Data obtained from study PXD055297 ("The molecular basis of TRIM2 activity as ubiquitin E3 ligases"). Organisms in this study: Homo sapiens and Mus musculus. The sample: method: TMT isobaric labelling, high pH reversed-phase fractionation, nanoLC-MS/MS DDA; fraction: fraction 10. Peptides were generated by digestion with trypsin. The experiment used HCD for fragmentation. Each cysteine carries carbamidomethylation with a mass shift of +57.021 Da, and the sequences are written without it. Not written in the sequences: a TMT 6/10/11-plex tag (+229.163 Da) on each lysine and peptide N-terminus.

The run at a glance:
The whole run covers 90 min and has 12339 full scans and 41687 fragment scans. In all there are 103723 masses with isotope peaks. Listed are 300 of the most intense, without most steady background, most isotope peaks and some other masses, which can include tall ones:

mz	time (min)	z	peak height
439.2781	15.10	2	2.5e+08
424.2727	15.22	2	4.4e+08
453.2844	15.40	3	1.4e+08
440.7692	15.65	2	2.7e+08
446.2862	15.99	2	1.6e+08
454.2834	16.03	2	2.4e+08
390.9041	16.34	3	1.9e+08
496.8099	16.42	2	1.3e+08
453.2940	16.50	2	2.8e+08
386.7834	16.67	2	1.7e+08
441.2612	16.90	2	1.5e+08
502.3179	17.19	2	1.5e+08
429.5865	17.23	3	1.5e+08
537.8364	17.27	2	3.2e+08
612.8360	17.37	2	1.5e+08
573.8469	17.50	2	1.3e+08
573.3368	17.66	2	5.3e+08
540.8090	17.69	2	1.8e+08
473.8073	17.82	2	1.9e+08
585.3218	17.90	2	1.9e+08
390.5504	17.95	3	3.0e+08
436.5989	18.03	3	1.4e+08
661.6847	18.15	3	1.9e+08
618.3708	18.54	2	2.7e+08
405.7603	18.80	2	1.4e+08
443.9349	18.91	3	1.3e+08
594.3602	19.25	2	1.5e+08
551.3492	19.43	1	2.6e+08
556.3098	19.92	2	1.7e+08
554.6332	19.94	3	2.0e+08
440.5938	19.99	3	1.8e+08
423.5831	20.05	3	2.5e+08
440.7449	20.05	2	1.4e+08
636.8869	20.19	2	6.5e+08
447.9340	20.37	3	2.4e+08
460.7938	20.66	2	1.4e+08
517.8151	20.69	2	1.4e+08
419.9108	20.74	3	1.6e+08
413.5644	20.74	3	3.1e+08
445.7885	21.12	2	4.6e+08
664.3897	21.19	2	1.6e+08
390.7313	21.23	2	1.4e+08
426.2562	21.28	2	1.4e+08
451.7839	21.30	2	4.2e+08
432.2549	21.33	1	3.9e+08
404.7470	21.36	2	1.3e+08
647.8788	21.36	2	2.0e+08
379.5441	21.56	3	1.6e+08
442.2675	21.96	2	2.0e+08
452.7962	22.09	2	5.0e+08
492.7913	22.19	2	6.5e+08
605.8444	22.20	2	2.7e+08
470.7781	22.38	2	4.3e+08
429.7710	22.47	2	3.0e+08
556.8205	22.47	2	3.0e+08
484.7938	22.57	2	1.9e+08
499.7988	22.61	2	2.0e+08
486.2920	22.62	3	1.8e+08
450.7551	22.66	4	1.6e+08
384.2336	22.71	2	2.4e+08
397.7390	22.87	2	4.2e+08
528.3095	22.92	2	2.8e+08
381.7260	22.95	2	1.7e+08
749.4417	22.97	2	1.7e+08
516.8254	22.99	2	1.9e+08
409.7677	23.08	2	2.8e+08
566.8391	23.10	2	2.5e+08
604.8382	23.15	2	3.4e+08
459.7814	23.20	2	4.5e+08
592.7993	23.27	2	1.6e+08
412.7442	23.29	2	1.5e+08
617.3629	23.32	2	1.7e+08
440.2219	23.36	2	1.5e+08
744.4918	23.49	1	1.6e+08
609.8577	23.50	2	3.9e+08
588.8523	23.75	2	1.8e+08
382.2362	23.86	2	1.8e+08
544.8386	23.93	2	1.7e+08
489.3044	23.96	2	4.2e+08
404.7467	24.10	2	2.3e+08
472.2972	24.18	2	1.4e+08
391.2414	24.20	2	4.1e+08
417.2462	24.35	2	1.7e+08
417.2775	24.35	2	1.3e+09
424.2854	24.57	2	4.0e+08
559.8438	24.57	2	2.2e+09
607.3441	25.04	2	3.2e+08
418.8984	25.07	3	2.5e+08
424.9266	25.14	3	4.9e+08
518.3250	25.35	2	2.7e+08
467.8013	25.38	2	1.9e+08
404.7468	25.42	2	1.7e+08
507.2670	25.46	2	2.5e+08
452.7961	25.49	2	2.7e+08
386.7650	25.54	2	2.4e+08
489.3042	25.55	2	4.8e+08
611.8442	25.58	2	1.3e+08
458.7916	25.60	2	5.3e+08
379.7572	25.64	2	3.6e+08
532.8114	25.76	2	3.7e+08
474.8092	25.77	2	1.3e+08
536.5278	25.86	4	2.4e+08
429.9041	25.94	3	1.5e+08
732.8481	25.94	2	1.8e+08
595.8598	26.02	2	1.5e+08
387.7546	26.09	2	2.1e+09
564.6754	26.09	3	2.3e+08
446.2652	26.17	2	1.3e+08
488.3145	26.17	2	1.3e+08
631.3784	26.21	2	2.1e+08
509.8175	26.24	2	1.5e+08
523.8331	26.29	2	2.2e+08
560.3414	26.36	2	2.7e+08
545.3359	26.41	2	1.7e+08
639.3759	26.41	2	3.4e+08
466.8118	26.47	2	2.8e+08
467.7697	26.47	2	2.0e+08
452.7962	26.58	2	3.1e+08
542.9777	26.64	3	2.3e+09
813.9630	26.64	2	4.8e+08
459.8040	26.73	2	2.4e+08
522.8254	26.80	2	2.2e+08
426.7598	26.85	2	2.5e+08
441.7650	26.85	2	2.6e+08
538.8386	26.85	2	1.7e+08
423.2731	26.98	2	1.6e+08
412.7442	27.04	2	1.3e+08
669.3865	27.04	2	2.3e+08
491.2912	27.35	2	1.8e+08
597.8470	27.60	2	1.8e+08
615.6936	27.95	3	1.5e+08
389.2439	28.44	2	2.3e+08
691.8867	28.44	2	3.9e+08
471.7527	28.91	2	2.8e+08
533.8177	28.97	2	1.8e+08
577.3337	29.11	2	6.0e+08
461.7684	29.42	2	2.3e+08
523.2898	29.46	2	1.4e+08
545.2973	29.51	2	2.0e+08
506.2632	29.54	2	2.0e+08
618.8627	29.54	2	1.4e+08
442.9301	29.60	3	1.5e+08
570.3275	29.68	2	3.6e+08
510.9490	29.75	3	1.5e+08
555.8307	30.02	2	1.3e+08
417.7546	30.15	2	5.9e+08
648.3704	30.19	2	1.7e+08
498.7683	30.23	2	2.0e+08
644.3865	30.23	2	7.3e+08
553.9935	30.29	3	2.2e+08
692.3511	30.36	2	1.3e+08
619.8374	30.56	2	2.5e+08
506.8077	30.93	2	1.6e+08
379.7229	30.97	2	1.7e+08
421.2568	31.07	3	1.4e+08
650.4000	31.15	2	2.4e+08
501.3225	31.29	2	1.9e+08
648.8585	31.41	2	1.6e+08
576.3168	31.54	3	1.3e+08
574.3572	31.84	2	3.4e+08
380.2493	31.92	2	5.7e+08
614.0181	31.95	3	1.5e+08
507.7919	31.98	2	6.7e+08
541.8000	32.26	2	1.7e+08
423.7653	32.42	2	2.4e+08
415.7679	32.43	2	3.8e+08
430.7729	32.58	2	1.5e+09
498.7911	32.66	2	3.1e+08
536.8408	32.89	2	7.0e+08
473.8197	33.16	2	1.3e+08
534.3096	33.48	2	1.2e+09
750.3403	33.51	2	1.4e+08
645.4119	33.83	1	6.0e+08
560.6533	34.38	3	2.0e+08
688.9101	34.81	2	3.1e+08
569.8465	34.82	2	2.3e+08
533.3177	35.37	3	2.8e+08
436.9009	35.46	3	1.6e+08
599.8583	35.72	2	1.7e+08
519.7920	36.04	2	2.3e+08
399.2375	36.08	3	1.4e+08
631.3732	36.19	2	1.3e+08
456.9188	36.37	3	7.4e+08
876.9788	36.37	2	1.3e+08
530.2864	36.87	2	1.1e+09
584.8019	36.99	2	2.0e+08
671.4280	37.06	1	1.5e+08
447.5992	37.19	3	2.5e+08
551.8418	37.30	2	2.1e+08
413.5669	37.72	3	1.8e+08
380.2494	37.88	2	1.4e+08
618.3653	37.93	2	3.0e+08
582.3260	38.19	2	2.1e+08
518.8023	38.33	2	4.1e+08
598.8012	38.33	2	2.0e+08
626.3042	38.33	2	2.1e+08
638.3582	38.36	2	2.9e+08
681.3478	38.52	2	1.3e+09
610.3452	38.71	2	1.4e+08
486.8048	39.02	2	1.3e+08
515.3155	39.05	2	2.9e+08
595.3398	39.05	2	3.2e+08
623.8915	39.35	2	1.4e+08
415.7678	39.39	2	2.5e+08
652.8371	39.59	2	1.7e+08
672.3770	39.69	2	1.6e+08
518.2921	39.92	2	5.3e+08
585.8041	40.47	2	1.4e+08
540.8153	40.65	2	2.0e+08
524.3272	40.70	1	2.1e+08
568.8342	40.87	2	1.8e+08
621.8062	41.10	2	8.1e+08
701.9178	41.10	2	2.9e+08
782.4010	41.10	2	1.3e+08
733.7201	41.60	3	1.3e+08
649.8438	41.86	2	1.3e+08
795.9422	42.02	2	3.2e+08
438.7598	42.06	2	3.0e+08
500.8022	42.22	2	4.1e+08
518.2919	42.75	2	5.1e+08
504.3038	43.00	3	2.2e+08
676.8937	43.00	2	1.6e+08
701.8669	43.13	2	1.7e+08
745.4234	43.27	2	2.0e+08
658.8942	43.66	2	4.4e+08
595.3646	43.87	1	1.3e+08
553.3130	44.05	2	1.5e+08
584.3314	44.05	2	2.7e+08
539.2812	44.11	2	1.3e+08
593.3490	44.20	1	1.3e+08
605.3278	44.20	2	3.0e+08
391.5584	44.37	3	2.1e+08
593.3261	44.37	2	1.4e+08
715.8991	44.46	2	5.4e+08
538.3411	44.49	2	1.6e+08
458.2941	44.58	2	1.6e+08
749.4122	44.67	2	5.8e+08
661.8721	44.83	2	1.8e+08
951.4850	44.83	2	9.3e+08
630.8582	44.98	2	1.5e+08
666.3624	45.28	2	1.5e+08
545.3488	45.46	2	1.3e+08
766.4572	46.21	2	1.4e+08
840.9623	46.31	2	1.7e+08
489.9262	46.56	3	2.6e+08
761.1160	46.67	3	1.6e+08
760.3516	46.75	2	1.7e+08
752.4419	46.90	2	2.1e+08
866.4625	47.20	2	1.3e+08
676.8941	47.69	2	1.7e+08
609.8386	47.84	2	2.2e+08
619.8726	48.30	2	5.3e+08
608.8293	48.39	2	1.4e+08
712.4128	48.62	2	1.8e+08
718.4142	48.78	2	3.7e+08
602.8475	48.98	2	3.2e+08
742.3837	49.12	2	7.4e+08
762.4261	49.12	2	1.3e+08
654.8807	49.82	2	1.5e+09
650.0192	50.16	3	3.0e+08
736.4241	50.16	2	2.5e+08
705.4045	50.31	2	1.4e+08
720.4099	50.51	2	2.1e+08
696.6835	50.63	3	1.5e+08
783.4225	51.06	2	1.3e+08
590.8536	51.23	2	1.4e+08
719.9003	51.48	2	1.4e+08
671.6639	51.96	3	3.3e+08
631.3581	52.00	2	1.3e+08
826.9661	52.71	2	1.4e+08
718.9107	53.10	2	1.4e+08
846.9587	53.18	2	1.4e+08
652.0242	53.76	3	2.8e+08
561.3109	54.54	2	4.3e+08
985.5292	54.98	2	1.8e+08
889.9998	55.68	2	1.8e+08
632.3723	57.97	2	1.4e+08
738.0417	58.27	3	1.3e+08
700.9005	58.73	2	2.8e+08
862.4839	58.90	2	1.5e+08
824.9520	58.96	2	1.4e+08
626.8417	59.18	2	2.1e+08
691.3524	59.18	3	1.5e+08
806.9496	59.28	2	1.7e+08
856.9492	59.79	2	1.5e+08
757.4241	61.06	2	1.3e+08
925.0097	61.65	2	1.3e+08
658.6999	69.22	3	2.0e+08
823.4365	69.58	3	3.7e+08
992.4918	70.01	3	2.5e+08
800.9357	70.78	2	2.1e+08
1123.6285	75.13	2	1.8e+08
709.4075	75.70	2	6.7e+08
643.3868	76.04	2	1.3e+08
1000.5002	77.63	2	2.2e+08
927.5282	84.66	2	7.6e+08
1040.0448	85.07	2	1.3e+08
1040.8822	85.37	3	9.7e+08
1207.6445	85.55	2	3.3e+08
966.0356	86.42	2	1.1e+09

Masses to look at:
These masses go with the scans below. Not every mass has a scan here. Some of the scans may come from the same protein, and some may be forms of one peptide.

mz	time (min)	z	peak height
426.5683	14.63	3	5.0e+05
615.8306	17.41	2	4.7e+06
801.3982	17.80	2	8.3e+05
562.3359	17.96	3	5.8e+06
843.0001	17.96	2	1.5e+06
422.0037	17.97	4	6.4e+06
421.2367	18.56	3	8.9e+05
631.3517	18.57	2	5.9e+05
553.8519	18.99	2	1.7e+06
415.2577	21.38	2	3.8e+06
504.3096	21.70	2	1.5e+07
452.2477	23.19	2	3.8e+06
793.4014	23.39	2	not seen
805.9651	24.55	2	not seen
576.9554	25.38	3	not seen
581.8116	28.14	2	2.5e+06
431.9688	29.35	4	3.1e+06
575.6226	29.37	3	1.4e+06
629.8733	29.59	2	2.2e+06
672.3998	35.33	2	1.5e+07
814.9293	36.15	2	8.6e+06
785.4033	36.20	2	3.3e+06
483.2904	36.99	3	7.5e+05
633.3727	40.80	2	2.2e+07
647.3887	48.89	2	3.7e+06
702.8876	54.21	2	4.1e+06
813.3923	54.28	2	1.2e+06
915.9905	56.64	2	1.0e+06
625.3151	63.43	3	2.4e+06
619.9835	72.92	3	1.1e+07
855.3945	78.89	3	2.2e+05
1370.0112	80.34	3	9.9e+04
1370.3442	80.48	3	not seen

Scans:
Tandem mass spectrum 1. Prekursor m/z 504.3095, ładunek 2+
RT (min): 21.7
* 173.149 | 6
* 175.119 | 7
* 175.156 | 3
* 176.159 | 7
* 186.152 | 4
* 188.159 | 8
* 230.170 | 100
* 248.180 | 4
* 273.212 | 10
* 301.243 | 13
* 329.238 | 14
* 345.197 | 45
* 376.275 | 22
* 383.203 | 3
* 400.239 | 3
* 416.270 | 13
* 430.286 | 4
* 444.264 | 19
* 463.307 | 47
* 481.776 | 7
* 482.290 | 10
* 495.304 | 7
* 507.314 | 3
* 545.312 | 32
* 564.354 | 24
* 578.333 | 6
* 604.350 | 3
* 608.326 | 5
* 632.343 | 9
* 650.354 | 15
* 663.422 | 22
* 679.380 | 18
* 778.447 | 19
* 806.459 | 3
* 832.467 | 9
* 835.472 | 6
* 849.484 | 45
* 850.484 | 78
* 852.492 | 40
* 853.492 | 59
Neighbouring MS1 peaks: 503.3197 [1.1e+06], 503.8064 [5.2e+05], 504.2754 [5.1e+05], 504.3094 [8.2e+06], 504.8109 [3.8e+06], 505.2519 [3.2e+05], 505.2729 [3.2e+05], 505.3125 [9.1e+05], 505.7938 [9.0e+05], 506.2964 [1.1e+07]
Assignments: none made
Potential peptides: unassigned

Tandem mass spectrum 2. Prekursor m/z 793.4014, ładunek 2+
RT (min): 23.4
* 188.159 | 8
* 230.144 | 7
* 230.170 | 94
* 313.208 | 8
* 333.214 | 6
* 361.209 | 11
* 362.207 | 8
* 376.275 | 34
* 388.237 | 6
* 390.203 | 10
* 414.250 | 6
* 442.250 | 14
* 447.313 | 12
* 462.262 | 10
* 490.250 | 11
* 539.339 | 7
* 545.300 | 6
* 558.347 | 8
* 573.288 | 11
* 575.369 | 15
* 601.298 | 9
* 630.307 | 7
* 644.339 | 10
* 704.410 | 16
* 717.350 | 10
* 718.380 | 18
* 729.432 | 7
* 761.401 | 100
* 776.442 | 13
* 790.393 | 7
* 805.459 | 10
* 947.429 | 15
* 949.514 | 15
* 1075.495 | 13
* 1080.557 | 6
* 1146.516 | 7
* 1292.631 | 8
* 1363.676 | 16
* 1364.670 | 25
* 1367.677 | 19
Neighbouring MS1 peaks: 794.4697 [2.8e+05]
Assignments: 230.17 (cleaved tag); 333.21 (a(1)); 361.21 (b(1)); 376.28 (y(1)); 447.31 (y(2)); 462.26 (a(2)); 490.25 (b(2)); 558.35 (y(3)-NH3); 573.29 (b(3)-CH4SO); 575.37 (y(3)); 630.31 (b(4)-CH4SO); 704.41 (y(4)); 761.40 (prec-CH4SO 2+); 805.46 (y(5)); 947.43 (b(7)-CH4SO); 949.51 (y(7)); 1075.50 (b(8)-CH4SO)
Potential peptides:
  MEM(ox)GSTEQAK - 0.95

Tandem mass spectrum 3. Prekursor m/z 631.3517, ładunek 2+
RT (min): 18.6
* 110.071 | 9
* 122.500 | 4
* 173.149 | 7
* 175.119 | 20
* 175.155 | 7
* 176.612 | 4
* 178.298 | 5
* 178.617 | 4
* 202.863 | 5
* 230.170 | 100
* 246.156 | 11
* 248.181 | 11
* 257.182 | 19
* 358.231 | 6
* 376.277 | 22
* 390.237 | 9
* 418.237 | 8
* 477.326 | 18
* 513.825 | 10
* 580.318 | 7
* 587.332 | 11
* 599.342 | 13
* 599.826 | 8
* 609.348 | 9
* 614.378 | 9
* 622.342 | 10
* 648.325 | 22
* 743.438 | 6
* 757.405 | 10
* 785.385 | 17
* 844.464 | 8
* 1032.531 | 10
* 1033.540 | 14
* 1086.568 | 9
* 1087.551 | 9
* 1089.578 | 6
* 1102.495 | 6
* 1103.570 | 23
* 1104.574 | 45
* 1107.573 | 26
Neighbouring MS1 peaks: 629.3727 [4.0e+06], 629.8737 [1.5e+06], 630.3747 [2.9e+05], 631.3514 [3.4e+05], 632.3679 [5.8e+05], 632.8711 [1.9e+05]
Assignments: 110.07 (H immonium); 230.17 (cleaved tag); 376.28 (y(1)); 390.24 (a(2)); 418.24 (b(2)); 477.33 (y(2)); 614.38 (y(3)); 622.34 (prec-H2O 2+); 648.33 (b(4)); 743.44 (y(4)); 785.39 (b(5)); 844.46 (y(5))
Potential peptides:
  GMTEHTK - 0.95

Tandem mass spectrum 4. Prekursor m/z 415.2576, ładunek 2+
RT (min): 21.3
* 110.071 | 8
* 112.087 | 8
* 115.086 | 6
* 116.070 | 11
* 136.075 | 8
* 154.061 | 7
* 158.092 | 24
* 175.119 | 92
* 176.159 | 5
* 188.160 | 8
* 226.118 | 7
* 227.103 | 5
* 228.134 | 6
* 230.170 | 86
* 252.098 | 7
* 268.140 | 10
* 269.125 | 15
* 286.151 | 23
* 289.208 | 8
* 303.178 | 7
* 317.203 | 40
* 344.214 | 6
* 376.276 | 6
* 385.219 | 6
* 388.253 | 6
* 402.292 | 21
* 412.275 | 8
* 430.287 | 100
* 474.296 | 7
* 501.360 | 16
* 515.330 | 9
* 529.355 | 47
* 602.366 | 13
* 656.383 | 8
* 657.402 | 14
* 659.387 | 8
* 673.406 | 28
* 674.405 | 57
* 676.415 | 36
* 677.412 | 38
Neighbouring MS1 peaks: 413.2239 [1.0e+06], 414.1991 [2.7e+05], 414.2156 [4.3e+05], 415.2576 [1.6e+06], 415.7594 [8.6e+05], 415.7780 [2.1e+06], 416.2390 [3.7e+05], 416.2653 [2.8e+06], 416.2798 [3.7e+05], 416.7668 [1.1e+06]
Assignments: none made
Potential peptides: unknown

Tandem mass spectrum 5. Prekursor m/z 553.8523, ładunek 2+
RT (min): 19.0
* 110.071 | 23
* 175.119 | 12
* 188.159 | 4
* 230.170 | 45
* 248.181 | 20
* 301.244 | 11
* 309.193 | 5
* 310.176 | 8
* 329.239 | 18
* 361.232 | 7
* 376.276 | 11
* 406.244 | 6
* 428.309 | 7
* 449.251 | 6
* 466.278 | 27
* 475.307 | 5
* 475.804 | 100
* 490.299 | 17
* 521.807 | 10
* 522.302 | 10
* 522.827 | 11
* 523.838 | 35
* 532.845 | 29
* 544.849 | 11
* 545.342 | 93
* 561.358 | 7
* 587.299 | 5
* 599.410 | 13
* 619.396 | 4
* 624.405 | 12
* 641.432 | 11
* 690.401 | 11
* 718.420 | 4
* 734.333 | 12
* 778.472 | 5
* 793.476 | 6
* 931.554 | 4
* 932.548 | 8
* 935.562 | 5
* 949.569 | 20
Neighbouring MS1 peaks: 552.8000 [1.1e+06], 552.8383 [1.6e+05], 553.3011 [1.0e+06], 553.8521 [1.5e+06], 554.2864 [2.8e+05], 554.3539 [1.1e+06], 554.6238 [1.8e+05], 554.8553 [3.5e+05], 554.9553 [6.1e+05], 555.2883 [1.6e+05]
Assignments: 175.12 (y(1)); 230.17 (cleaved tag); 301.24 (a(1)); 329.24 (b(1)); 361.23 (b(5)-NH3 2+); 428.31 (b(2)); 449.25 (y(4)-NH3); 466.28 (y(4)); 544.85 (prec-H2O 2+); 545.34 (prec-NH3 2+); 624.41 (b(4)-NH3); 641.43 (b(4)); 778.47 (y(7))
Potential peptides:
  VVGRPPPR - 0.98

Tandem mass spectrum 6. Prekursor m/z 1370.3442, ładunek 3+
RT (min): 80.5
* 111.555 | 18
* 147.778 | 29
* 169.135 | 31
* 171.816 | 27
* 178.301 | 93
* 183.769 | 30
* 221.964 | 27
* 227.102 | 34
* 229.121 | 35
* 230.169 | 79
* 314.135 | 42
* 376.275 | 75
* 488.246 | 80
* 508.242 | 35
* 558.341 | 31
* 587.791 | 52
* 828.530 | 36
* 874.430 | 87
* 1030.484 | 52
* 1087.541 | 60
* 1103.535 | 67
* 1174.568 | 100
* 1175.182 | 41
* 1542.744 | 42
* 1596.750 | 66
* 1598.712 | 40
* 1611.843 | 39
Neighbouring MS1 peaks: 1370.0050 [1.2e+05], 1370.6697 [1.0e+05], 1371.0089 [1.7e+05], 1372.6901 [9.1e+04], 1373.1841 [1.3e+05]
Assignments: 227.10 (int PE); 230.17 (cleaved tag); 314.14 (int SPE); 488.25 (y(4)); 587.79 (b(10) 2+); 874.43 (b(6)); 1087.54 (y(11)); 1103.54 (b(9)); 1174.57 (b(10)); 1596.75 (y(15))
Potential peptides:
  HSSFADTGAAPSALSPESPVLATSPEPWGPSLSASPESR via the M+2 peak - 0.60
  other - 0.40

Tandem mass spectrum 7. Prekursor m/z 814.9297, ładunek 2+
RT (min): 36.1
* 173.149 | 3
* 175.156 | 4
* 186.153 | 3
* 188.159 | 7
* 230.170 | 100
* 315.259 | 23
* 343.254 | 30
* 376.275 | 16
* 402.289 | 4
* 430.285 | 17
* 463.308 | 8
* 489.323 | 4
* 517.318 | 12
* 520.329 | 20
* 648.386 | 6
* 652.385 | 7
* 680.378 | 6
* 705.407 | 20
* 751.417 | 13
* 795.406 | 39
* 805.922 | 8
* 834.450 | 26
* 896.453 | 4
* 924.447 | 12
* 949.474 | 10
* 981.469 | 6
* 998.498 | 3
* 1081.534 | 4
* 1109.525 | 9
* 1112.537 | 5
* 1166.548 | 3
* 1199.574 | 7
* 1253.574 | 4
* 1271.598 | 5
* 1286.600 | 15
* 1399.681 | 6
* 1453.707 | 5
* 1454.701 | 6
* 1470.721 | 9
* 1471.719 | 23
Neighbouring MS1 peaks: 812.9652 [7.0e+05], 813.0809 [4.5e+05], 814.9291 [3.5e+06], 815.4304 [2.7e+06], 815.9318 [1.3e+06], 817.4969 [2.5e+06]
Assignments: 230.17 (cleaved tag); 315.26 (a(1)); 343.25 (b(1)); 376.28 (y(1)); 402.29 (a(2)); 430.29 (b(2)); 463.31 (y(2)); 489.32 (a(3)); 517.32 (b(3)); 520.33 (y(3)); 648.39 (y(4)); 652.39 (a(4)); 680.38 (b(4)); 705.41 (y(5)); 795.41 (b(5)); 805.92 (prec-H2O 2+); 834.45 (y(6)); 896.45 (a(6)); 924.45 (b(6)); 949.47 (y(7)); 981.47 (b(7)); 1081.53 (a(8)); 1109.53 (b(8)); 1112.54 (y(8)); 1166.55 (b(9)); 1199.57 (y(9)); 1253.57 (b(10)); 1286.60 (y(10))
Potential peptides:
  LSSYDEGQGSK - 0.99

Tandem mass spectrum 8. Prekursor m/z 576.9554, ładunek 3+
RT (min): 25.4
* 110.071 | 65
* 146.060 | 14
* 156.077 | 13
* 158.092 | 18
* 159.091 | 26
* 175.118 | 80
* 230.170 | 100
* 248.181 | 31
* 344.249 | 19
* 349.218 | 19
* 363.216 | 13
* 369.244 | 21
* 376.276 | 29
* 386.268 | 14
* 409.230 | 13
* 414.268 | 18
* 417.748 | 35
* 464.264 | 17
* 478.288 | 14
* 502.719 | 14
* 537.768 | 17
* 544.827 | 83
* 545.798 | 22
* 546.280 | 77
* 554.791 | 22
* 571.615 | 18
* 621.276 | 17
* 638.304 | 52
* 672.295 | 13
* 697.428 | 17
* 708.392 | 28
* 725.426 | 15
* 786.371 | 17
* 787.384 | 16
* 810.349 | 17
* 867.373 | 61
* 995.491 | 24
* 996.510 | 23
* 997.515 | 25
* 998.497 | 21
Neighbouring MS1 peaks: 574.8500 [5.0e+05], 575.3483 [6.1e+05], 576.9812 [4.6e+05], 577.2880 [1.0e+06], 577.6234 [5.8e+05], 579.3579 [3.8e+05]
Assignments: 110.07 (H immonium); 158.09 (y(1)-NH3); 159.09 (W immonium); 175.12 (y(1)); 230.17 (cleaved tag); 363.22 (b(5) 2+); 386.27 (b(1)); 502.72 (y(8) 2+); 537.77 (b(9)-NH3 2+); 546.28 (b(9) 2+); 621.28 (y(4)-NH3); 638.30 (y(4)); 672.30 (y(12) 2+); 697.43 (a(5)); 708.39 (b(5)-NH3); 725.43 (b(5)); 810.35 (y(6)); 867.37 (y(7))
Potential peptides:
  RPGGQHGGDW(kyn)SWR - 0.45
  RPGGQHGGDWSW(kyn)R - 0.45
Same sequence; the site is what is uncertain.

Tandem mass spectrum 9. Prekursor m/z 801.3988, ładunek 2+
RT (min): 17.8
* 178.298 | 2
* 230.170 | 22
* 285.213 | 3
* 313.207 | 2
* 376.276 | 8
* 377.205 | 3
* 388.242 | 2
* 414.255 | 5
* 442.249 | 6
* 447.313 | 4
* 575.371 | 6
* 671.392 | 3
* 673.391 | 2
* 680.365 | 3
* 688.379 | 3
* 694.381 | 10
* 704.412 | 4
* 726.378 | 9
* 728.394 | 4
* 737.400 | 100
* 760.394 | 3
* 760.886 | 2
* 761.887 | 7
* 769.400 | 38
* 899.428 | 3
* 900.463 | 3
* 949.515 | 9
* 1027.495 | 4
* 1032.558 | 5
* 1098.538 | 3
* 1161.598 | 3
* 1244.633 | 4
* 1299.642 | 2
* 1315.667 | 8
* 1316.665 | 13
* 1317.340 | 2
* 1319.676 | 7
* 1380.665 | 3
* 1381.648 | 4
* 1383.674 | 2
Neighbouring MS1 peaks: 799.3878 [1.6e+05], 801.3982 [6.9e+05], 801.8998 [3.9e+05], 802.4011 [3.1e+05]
Compared with scan 2, the neutral mass is about 15.99 Da heavier. The peaks in common include scan 2's y(1), y(2), y(3), y(4) and y(7). Moved by the same mass: that scan's b(1) to 377.21.
Assignments: 230.17 (cleaved tag); 376.28 (y(1)); 377.21 (b(1)); 442.25 (b(2)-CH4SO); 447.31 (y(2)); 575.37 (y(3)); 704.41 (y(4)); 769.40 (prec-CH4SO 2+); 949.52 (y(7)); 1032.56 (y(8)-CH4SO); 1161.60 (y(9)-CH4SO)
Potential peptides:
  M(ox)EM(ox)GSTEQAK - 0.90

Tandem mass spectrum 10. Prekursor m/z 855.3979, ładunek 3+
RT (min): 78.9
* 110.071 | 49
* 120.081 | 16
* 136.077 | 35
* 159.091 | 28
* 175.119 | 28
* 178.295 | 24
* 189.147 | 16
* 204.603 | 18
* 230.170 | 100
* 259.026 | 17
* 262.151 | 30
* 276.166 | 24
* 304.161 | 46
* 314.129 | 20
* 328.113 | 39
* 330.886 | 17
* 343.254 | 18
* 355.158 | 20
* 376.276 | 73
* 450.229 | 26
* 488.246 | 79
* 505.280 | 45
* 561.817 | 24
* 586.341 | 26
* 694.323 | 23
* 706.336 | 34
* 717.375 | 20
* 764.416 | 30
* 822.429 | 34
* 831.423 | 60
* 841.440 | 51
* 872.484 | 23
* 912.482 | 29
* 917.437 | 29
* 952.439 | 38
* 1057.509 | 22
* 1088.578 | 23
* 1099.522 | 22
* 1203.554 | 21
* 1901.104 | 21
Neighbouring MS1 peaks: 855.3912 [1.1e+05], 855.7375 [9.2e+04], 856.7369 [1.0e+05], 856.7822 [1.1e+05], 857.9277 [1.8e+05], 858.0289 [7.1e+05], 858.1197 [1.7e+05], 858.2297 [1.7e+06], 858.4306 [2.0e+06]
Assignments: none made
Potential peptides: no confident match

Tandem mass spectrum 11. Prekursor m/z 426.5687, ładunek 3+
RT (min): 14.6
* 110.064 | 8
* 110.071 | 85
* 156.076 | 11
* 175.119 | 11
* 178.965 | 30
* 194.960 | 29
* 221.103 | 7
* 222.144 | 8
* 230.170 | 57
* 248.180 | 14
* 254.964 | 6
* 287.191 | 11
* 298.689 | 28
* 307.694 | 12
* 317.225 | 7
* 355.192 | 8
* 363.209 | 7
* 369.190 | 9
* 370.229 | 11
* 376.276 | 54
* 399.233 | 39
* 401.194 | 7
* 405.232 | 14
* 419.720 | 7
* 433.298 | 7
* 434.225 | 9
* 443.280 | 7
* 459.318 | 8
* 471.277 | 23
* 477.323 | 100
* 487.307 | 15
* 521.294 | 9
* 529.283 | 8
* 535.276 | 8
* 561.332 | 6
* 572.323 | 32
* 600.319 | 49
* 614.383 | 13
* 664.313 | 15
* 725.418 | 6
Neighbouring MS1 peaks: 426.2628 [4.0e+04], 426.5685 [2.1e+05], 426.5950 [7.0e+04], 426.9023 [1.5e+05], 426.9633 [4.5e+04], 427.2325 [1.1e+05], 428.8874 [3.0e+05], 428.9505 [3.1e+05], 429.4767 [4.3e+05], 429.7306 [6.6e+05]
Relative to scan 3, this peptide measures about 16.00 Da heavier. Recurring here: that scan's y(1), y(2) and y(3). Shifted by that mass: that scan's b(2) to 434.23, b(4) to 664.31.
Assignments: 110.07 (H immonium); 230.17 (cleaved tag); 287.19 (b(1)); 298.69 (y(3)-H2O 2+); 307.69 (y(3) 2+); 363.21 (y(4)-H2O 2+); 370.23 (b(2)-CH4SO); 376.28 (y(1)); 401.19 (b(5) 2+); 434.23 (b(2)); 459.32 (y(2)-H2O); 471.28 (b(3)-CH4SO); 477.32 (y(2)); 535.28 (b(3)); 600.32 (b(4)-CH4SO); 614.38 (y(3)); 664.31 (b(4)); 725.42 (y(4)-H2O)
Potential peptides:
  GM(ox)TEHTK - 0.99

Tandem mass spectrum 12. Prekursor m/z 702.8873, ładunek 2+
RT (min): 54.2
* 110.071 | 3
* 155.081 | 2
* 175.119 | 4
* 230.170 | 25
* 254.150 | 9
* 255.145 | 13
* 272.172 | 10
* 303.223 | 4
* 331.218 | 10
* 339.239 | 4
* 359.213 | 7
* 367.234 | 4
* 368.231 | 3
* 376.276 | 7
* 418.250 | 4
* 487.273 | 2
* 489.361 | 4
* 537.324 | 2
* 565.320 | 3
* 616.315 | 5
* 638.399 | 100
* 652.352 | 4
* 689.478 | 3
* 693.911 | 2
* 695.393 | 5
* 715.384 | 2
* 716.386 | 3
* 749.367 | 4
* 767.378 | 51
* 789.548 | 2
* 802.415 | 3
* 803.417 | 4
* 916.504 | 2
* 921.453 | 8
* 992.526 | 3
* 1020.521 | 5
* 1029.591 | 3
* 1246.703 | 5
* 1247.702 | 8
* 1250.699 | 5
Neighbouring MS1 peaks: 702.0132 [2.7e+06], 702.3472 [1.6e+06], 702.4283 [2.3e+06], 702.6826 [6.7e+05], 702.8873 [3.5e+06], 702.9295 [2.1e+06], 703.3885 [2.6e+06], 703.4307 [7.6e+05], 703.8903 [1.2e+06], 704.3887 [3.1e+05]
Assignments: 155.08 (int PG); 175.12 (y(1)); 230.17 (cleaved tag); 254.15 (int PGV); 255.15 (y(2)-NH3); 272.17 (y(2)); 303.22 (a(1)); 331.22 (b(1)); 367.23 (int PGVI); 368.23 (y(3)-NH3); 418.25 (b(2)); 537.32 (a(3)); 565.32 (b(3)); 638.40 (y(6)); 652.35 (b(4)); 749.37 (b(5)-H2O); 767.38 (b(5)); 921.45 (b(7)); 992.53 (a(8)); 1020.52 (b(8))
Potential peptides:
  TSFSDPGVIPR - 0.85
  TSFSDPGVLPR - 0.15
The I/L forms fit the peaks equally well.

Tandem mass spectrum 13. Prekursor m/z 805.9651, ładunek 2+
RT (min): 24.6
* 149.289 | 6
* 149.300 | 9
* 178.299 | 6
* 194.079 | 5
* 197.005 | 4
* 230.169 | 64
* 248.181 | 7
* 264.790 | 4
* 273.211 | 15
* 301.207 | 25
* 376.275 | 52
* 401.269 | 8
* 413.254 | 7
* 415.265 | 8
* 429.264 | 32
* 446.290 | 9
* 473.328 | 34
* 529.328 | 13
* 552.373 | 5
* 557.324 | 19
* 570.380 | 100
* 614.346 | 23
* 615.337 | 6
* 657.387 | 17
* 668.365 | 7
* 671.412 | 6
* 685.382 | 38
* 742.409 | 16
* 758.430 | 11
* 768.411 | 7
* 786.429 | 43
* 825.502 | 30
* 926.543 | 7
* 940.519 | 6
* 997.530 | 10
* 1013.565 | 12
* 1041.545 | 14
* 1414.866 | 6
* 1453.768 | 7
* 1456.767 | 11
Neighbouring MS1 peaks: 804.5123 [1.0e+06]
Assignments: 230.17 (cleaved tag); 273.21 (a(1)); 301.21 (b(1)); 376.28 (y(1)); 401.27 (a(2)); 413.25 (y(6) 2+); 429.26 (b(2)); 473.33 (y(2)); 529.33 (a(3)); 552.37 (y(3)-H2O); 557.32 (b(3)); 570.38 (y(3)); 614.35 (b(4)); 657.39 (a(5)); 685.38 (b(5)); 758.43 (a(6)); 786.43 (b(6)); 825.50 (y(6)); 926.54 (y(7)); 1041.55 (b(9))
Potential peptides:
  AQQGATPGTPPK - 0.99

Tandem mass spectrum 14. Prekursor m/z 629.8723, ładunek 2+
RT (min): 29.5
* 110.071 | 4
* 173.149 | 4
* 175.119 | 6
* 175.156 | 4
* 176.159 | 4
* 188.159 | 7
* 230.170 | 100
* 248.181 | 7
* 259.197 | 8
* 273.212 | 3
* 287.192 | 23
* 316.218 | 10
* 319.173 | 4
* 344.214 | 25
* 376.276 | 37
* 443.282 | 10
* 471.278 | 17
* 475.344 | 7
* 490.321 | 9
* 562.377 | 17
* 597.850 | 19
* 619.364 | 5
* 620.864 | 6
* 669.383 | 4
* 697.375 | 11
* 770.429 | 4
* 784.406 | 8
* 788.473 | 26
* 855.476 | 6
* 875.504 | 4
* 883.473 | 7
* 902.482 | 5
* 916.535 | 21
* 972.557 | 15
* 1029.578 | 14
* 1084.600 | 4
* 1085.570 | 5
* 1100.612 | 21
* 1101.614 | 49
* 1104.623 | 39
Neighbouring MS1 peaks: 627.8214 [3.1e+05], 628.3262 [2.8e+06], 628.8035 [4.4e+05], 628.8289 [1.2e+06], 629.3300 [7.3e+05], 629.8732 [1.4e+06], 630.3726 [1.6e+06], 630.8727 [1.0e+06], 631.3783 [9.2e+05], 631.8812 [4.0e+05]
Assignments: 230.17 (cleaved tag); 259.20 (a(1)); 287.19 (b(1)); 376.28 (y(1)); 443.28 (a(3)); 471.28 (b(3)); 475.34 (y(2)); 562.38 (y(3)); 620.86 (prec-H2O 2+); 697.38 (b(5)); 784.41 (b(6)); 788.47 (y(5)); 855.48 (a(7)); 875.50 (y(6)); 883.47 (b(7)); 972.56 (y(7))
Potential peptides:
  GPSPESVK - 0.99

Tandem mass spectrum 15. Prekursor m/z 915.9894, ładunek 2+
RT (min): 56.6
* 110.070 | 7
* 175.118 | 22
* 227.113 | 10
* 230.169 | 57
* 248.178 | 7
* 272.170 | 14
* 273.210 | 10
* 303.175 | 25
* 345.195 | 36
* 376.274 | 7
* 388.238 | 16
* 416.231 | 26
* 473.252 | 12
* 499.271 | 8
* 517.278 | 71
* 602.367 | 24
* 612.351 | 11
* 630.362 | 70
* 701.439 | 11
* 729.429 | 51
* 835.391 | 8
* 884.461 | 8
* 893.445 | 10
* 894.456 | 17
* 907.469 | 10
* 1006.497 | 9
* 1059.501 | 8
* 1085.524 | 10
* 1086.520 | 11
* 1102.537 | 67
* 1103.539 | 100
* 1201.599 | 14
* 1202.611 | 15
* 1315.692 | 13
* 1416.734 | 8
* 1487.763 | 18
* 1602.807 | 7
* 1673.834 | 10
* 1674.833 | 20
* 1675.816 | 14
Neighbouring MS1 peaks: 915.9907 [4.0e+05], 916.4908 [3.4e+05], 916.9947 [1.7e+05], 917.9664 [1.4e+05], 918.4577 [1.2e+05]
Assignments: 175.12 (y(1)); 230.17 (cleaved tag); 303.18 (y(2)); 345.20 (b(1)); 388.24 (a(2)); 416.23 (b(2)); 499.27 (b(3)-H2O); 517.28 (b(3)); 602.37 (a(4)); 612.35 (b(4)-H2O); 630.36 (b(4)); 701.44 (a(5)); 729.43 (b(5)); 835.39 (y(8)); 907.47 (prec-NH3 2+); 1085.52 (y(11)-NH3); 1086.52 (y(11)-NH3 iso1); 1102.54 (y(11)); 1201.60 (y(12)); 1202.61 (y(12) iso1)
Potential peptides:
  DATLVPGLGTTSGEQR - 0.99

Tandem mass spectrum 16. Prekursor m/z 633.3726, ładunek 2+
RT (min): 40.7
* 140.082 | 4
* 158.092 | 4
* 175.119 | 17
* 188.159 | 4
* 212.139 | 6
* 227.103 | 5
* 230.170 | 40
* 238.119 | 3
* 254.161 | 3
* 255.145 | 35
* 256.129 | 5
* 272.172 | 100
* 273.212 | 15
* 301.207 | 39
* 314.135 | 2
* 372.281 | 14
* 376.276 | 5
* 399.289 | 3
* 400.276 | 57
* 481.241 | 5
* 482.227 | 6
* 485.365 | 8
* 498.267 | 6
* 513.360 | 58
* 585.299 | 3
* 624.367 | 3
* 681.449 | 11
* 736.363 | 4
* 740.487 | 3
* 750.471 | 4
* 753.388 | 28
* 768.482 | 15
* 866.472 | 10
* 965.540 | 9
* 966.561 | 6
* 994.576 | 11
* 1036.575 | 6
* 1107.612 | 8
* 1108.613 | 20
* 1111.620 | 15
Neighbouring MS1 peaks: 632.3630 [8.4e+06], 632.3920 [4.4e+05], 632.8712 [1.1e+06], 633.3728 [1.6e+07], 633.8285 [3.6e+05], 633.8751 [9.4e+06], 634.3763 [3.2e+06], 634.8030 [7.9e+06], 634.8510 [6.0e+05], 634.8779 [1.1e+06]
Assignments: 158.09 (y(1)-NH3); 175.12 (y(1)); 227.10 (int PE); 230.17 (cleaved tag); 238.12 (int PAS-H2O); 254.16 (y(2)-H2O); 255.15 (y(2)-NH3); 256.13 (int PAS); 272.17 (y(2)); 273.21 (a(1)); 301.21 (b(1)); 314.14 (int SPE); 372.28 (a(2)); 400.28 (b(2)); 481.24 (y(4)-NH3); 482.23 (int PASPE); 485.37 (a(3)); 498.27 (y(4)); 513.36 (b(3)); 585.30 (y(5)); 624.37 (prec-H2O 2+); 681.45 (b(5)); 736.36 (y(7)-NH3); 740.49 (a(6)); 750.47 (b(6)-H2O); 753.39 (y(7)); 768.48 (b(6)); 866.47 (y(8)); 965.54 (y(9)); 994.58 (b(8))
Potential peptides:
  AVLPASPEPR - 0.99

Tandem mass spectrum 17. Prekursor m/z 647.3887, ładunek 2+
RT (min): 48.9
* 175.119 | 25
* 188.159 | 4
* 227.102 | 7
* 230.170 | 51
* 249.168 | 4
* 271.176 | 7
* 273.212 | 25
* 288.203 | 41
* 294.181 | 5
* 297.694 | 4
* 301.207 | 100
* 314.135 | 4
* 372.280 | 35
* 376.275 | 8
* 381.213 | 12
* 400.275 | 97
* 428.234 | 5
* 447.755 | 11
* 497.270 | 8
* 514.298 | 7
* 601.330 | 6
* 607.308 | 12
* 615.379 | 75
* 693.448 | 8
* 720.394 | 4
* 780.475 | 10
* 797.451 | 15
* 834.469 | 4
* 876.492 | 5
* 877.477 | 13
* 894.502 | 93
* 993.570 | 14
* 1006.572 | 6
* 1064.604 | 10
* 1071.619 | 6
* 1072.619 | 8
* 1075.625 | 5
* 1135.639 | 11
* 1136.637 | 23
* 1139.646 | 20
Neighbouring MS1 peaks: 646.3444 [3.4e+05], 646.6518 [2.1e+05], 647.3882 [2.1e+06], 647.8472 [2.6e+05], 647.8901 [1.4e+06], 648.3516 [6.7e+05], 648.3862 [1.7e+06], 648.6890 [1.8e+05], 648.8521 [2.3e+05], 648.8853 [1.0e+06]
Assignments: 175.12 (y(1)); 227.10 (int PE); 230.17 (cleaved tag); 271.18 (y(2)-NH3); 273.21 (a(1)); 288.20 (y(2)); 294.18 (int VPP); 301.21 (b(1)); 314.14 (int SPE); 372.28 (a(2)); 381.21 (int PPVS); 400.28 (b(2)); 447.76 (y(8) 2+); 497.27 (y(4)-NH3); 514.30 (y(4)); 601.33 (y(5)); 607.31 (int PPVSPE); 693.45 (b(5)); 780.48 (b(6)); 797.45 (y(7)); 876.49 (y(8)-H2O); 877.48 (y(8)-NH3); 894.50 (y(8)); 993.57 (y(9)); 1006.57 (b(8))
Potential peptides:
  AVPPVSPELR - 0.99

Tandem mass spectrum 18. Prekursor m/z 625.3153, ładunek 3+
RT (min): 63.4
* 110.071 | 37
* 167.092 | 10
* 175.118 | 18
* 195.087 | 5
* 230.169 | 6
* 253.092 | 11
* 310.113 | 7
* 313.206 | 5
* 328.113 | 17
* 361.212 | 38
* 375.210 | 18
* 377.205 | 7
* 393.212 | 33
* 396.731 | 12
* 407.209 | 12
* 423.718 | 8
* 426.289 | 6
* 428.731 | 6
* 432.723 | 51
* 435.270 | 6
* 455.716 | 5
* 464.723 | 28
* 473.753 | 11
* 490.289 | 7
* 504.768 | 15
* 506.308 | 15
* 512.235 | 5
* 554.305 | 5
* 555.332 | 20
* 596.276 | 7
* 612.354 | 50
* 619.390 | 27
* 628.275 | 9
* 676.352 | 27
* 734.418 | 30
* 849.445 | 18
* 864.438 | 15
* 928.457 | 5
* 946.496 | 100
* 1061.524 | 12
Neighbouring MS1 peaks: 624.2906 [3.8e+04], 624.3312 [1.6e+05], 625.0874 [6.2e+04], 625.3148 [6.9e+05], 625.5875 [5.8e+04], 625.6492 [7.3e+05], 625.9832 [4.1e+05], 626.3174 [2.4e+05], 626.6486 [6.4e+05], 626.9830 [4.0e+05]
Assignments: 110.07 (H immonium); 167.09 (int GH-CO); 175.12 (y(1)); 195.09 (int GH); 230.17 (cleaved tag); 253.09 (int HD); 310.11 (int GHD); 328.11 (int DPD); 377.21 (b(1)); 407.21 (b(5) 2+); 426.29 (b(2)-CH4SO); 435.27 (y(3)); 455.72 (b(6)-H2O 2+); 464.72 (b(6) 2+); 473.75 (y(8) 2+); 490.29 (b(2)); 506.31 (y(4)); 512.24 (int PDDLA); 555.33 (b(3)-CH4SO); 612.35 (b(4)-CH4SO); 619.39 (y(5)); 628.28 (b(9) 2+); 676.35 (b(4)); 734.42 (y(6)); 849.45 (y(7)); 864.44 (b(6)-CH4SO); 946.50 (y(8)); 1061.52 (y(9))
Potential peptides:
  M(ox)LEGHDPDDLAFLR - 0.99

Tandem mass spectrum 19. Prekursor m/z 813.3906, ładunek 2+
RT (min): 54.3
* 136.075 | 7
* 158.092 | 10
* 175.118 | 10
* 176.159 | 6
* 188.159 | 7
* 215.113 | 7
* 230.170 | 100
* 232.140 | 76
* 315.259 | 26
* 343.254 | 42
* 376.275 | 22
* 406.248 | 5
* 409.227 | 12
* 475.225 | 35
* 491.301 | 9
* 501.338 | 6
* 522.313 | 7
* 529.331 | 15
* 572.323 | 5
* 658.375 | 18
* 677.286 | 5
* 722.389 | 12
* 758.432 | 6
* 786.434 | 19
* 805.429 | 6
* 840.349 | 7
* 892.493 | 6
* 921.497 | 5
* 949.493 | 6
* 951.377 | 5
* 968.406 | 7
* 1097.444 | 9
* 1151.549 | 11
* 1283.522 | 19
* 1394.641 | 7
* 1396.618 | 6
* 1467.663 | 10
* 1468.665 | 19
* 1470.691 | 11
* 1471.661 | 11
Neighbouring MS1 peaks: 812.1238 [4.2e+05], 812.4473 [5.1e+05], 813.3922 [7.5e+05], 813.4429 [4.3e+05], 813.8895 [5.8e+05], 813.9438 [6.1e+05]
Assignments: 136.08 (Y immonium); 158.09 (y(1)-NH3); 175.12 (y(1)); 215.11 (y(2)-NH3); 230.17 (cleaved tag); 232.14 (y(2)); 315.26 (a(1)); 343.25 (b(1)); 475.23 (y(4)); 501.34 (a(2)); 529.33 (b(2)); 658.38 (b(3)); 677.29 (y(6)); 786.43 (b(4)); 840.35 (y(7)); 921.50 (a(5)); 949.49 (b(5)); 951.38 (y(8)-NH3); 968.41 (y(8)); 1097.44 (y(9)); 1151.55 (b(7)); 1283.52 (y(10)); 1394.64 (b(9))
Potential peptides:
  LWEQYSDQDGR - 0.99

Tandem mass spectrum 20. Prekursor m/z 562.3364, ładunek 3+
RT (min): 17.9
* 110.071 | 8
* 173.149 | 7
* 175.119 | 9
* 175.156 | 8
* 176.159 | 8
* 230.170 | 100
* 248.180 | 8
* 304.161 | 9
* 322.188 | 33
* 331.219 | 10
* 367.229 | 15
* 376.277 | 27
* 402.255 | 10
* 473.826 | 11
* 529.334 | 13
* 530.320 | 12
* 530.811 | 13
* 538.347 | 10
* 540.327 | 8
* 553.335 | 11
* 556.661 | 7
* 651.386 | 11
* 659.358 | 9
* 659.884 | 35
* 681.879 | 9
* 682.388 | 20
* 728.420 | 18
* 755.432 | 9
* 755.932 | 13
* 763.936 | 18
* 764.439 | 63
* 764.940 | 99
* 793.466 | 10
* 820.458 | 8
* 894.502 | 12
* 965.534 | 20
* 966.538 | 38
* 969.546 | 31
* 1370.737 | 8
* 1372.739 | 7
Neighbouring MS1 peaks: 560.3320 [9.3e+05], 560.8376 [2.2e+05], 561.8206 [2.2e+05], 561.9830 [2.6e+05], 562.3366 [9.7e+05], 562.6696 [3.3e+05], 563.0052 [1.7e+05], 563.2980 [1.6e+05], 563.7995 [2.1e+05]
Assignments: 110.07 (H immonium); 230.17 (cleaved tag); 367.23 (b(1)); 376.28 (y(1)); 473.83 (y(4) 2+); 538.35 (y(5) 2+); 556.66 (prec-NH3 3+); 659.88 (y(7) 2+)
Potential peptides:
  HNEEVNKK - 0.95

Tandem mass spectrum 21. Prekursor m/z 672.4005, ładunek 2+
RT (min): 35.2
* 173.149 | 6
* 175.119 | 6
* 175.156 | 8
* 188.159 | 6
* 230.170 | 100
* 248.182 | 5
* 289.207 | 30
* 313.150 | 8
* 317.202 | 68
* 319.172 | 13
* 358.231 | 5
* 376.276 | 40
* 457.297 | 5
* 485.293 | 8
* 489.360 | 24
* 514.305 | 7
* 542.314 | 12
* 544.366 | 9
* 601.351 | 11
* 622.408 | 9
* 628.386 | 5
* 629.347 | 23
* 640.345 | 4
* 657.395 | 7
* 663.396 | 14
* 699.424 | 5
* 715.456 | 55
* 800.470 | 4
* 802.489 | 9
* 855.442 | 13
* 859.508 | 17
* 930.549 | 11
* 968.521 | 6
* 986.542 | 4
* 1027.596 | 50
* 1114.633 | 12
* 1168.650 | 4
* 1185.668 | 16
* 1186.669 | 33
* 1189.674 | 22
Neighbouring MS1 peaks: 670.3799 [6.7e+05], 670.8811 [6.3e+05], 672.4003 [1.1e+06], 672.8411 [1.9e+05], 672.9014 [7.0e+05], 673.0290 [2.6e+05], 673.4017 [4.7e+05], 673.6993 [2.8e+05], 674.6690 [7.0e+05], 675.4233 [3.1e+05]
Assignments: 230.17 (cleaved tag); 289.21 (a(1)); 313.15 (int PAGS); 317.20 (b(1)); 358.23 (y(4) 2+); 376.28 (y(1)); 457.30 (a(3)); 485.29 (b(3)); 489.36 (y(2)); 514.31 (y(8) 2+); 542.31 (b(4)); 601.35 (a(5)); 629.35 (b(5)); 663.40 (prec-H2O 2+); 715.46 (y(4)); 802.49 (y(5)); 855.44 (b(7)); 859.51 (y(6)); 930.55 (y(7)); 968.52 (b(8)); 1027.60 (y(8))
Potential peptides:
  SPAGSPELK - 0.99

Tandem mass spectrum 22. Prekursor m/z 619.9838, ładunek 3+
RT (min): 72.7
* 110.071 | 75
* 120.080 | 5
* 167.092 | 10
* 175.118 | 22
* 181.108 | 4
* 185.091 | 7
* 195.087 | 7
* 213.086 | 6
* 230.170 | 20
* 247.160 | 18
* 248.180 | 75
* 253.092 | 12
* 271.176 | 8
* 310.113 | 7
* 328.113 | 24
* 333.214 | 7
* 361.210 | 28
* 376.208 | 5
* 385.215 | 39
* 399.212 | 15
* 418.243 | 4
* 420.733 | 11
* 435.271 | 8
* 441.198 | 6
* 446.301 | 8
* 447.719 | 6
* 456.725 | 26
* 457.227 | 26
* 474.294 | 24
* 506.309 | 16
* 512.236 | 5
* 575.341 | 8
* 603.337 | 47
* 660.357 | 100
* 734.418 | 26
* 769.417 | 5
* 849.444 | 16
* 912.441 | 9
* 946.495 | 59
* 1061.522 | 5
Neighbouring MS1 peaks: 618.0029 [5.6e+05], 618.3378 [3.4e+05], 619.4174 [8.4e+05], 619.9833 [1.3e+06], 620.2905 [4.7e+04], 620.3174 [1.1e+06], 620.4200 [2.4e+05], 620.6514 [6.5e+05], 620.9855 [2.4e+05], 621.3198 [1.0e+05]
Compared with scan 18, this peptide measures about 15.99 Da lighter. The peaks in common include that scan's y(1), y(3), y(4), y(6), y(7), y(8) and y(9). Moved by the same mass, divided by the ion's charge: that scan's b(1) to 361.21, b(2) to 474.29, b(4) to 660.36, b(5) 2+ to 399.21, b(6) 2+ to 456.73.
Assignments: 110.07 (H immonium); 120.08 (F immonium); 167.09 (int GH-CO); 175.12 (y(1)); 185.09 (int DP-CO); 195.09 (int GH); 213.09 (int DP); 230.17 (cleaved tag); 253.09 (int HD); 271.18 (y(2)-NH3); 310.11 (int GHD); 328.11 (int DPD); 333.21 (a(1)); 361.21 (b(1)); 399.21 (b(5) 2+); 418.24 (y(3)-NH3); 435.27 (y(3)); 441.20 (int PDDL); 446.30 (a(2)); 447.72 (b(6)-H2O 2+); 456.73 (b(6) 2+); 457.23 (b(6) 2+ iso1); 474.29 (b(2)); 506.31 (y(4)); 512.24 (int PDDLA); 575.34 (a(3)); 603.34 (b(3)); 660.36 (b(4)); 734.42 (y(6)); 849.44 (y(7)); 912.44 (b(6)); 946.50 (y(8)); 1061.52 (y(9))
Potential peptides:
  MLEGHDPDDLAFLR - 0.99

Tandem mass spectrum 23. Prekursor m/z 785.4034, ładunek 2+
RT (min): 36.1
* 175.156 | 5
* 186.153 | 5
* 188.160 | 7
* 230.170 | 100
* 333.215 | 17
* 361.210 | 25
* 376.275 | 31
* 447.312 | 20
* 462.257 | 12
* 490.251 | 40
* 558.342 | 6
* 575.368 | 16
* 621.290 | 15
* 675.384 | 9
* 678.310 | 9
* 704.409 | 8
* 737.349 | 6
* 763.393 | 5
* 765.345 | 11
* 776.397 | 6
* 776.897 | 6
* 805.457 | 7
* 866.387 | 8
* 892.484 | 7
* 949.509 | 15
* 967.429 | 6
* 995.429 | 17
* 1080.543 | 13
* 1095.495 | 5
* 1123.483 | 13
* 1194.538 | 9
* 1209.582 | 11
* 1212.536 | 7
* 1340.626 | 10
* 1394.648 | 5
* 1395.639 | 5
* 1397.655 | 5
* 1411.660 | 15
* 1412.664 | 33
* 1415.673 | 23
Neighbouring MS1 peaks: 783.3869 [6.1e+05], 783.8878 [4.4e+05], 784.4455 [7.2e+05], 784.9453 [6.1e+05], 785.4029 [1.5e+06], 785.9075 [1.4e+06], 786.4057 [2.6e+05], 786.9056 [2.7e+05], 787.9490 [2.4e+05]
Against scan 2, this peptide measures about 16.00 Da lighter. Recurring here: scan 2's b(1), b(2), y(1), y(2), y(3), y(4), y(5) and y(7).
Assignments: 230.17 (cleaved tag); 333.22 (a(1)); 361.21 (b(1)); 376.28 (y(1)); 447.31 (y(2)); 462.26 (a(2)); 490.25 (b(2)); 558.34 (y(3)-NH3); 575.37 (y(3)); 621.29 (b(3)); 678.31 (b(4)); 704.41 (y(4)); 737.35 (a(5)); 765.35 (b(5)); 776.40 (prec-H2O 2+); 776.90 (prec-NH3 2+); 805.46 (y(5)); 866.39 (b(6)); 892.48 (y(6)); 949.51 (y(7)); 995.43 (b(7)); 1080.54 (y(8)); 1095.50 (a(8)); 1123.48 (b(8)); 1194.54 (b(9)); 1209.58 (y(9))
Potential peptides:
  MEMGSTEQAK - 0.99

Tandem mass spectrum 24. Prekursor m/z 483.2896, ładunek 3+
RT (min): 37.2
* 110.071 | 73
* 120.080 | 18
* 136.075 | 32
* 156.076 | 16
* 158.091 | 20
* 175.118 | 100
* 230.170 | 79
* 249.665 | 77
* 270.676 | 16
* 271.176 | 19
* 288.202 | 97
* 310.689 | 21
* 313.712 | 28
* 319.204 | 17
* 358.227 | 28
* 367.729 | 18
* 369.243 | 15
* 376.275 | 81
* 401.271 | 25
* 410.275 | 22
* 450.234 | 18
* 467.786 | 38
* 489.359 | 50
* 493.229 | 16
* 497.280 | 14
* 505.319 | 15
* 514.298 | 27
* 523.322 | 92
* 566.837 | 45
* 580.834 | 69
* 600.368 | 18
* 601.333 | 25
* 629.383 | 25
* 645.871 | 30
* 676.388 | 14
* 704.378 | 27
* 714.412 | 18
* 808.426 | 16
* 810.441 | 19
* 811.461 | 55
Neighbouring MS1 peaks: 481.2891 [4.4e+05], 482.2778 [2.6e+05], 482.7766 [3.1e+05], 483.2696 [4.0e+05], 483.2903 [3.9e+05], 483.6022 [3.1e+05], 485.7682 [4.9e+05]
Assignments: 158.09 (y(1)-NH3); 175.12 (y(1)); 230.17 (cleaved tag); 270.68 (b(3) 2+); 271.18 (y(2)-NH3); 288.20 (y(2)); 310.69 (b(4)-NH3 2+); 319.20 (b(4) 2+); 367.73 (b(5) 2+); 467.79 (b(7) 2+); 514.30 (y(4)); 523.32 (b(3)-NH3); 580.83 (b(9) 2+); 601.33 (y(5)); 714.41 (y(6)); 811.46 (y(7))
Potential peptides:
  RPGPPLSPEIR - 0.99

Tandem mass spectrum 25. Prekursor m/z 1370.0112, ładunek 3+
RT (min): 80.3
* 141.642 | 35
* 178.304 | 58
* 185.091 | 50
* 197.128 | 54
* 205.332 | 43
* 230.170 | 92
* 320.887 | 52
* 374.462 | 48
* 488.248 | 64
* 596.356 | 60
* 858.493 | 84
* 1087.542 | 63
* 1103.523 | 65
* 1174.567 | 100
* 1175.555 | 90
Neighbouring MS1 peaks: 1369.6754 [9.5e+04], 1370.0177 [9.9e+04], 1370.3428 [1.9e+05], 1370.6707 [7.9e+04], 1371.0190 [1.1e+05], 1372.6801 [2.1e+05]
Assignments: 230.17 (cleaved tag); 488.25 (y(4)); 1087.54 (y(11)); 1103.52 (b(9)); 1174.57 (b(10))
Potential peptides:
  HSSFADTGAAPSALSPESPVLATSPEPWGPSLSASPESR via the M+1 peak - 0.60
  other - 0.40

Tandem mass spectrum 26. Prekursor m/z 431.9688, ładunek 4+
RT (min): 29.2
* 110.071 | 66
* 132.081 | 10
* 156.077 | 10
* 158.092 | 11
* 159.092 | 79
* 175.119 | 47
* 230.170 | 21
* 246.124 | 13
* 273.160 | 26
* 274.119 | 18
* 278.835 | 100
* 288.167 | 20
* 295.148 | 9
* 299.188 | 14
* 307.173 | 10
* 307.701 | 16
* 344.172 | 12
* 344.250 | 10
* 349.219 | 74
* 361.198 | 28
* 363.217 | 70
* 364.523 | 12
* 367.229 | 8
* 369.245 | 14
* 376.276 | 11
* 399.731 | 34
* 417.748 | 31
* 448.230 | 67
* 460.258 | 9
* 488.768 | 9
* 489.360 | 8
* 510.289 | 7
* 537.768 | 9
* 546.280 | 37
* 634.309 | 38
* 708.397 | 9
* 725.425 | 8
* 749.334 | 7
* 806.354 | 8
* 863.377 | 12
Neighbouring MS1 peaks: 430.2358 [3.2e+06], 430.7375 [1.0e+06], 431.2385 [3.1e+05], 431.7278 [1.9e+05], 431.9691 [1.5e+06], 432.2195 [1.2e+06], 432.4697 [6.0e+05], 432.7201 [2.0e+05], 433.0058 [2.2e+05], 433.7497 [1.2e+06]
Assignments: 110.07 (H immonium); 158.09 (y(1)-NH3); 159.09 (W immonium); 175.12 (y(1)); 230.17 (cleaved tag); 246.12 (int WS-CO); 274.12 (int WS); 288.17 (b(6) 3+); 299.19 (b(4) 2+); 307.17 (b(7) 3+); 344.17 (y(2)-NH3); 361.20 (y(2)); 363.22 (b(5) 2+); 364.52 (b(9) 3+); 448.23 (y(3)); 460.26 (b(7) 2+); 488.77 (b(8) 2+); 537.77 (b(9)-NH3 2+); 546.28 (b(9) 2+); 634.31 (y(4)); 708.40 (b(5)-NH3); 725.43 (b(5)); 749.33 (y(5)); 806.35 (y(6)); 863.38 (y(7))
Potential peptides:
  RPGGQHGGDWSWR - 0.99

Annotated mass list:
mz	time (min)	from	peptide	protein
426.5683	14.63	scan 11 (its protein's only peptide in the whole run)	GM(ox)TEHTK	Pick1 (rests on one peptide)
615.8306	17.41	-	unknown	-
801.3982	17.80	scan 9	M(ox)EM(ox)GSTEQAK	Champ1
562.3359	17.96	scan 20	HNEEVNKK	Champ1
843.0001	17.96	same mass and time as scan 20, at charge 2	HNEEVNKK	Champ1
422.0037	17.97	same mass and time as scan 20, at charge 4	HNEEVNKK	Champ1
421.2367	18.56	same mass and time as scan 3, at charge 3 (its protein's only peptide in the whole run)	GMTEHTK	Pick1 (rests on one peptide)
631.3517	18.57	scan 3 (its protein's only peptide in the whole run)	GMTEHTK	Pick1 (rests on one peptide)
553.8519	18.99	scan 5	VVGRPPPR	Mogs
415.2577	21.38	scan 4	unknown	-
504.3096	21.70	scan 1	unknown	-
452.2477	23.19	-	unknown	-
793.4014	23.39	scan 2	MEM(ox)GSTEQAK	Champ1
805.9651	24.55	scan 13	AQQGATPGTPPK	Mogs
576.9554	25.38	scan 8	RPGGQHGGDW(kyn)SWR (site uncertain)	Mogs
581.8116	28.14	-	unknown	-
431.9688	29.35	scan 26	RPGGQHGGDWSWR	Mogs
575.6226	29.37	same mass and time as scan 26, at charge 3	RPGGQHGGDWSWR	Mogs
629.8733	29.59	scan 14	GPSPESVK	Champ1
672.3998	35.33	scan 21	SPAGSPELK	Champ1
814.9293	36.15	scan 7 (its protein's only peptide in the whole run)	LSSYDEGQGSK	Higd1a (rests on one peptide)
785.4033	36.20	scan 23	MEMGSTEQAK	Champ1
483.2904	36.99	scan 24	RPGPPLSPEIR	Champ1
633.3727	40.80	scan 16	AVLPASPEPR	Champ1
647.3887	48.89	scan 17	AVPPVSPELR	Champ1
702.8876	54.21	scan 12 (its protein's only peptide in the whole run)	TSFSDPGVIPR	Zdhhc9 (or a close relative) (rests on one peptide)
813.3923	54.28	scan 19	LWEQYSDQDGR	Mogs
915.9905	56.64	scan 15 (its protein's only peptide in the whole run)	DATLVPGLGTTSGEQR	Lmtk3 (rests on one peptide)
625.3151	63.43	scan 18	M(ox)LEGHDPDDLAFLR	Mogs
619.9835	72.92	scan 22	MLEGHDPDDLAFLR	Mogs
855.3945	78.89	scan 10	unknown	-
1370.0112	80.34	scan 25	HSSFADTGAAPSALSPESPVLATSPEPWGPSLSASPESR via the M+1 peak (uncertain)	Champ1, if the peptide is right
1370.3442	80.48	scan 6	HSSFADTGAAPSALSPESPVLATSPEPWGPSLSASPESR via the M+2 peak (uncertain)	Champ1, if the peptide is right

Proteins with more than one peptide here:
- Scans 2, 9, 14, 16, 17, 20, 21, 23 and 24: 7 peptides of Chromosome alignment-maintaining phosphoprotein 1 (Champ1, Q8K327). These scans cover residues 202-209, 400-429, 527-536, 661-670 and 781-788 of its 802 residues. Scans 6 and 25 may belong here too.
- Scans 5, 8, 13, 18, 19, 22 and 26: 5 peptides of Mannosyl-oligosaccharide glucosidase (Mogs, Q80UM7). These scans cover residues 120-131, 174-186, 519-532, 672-679 and 802-812 of its 834 residues.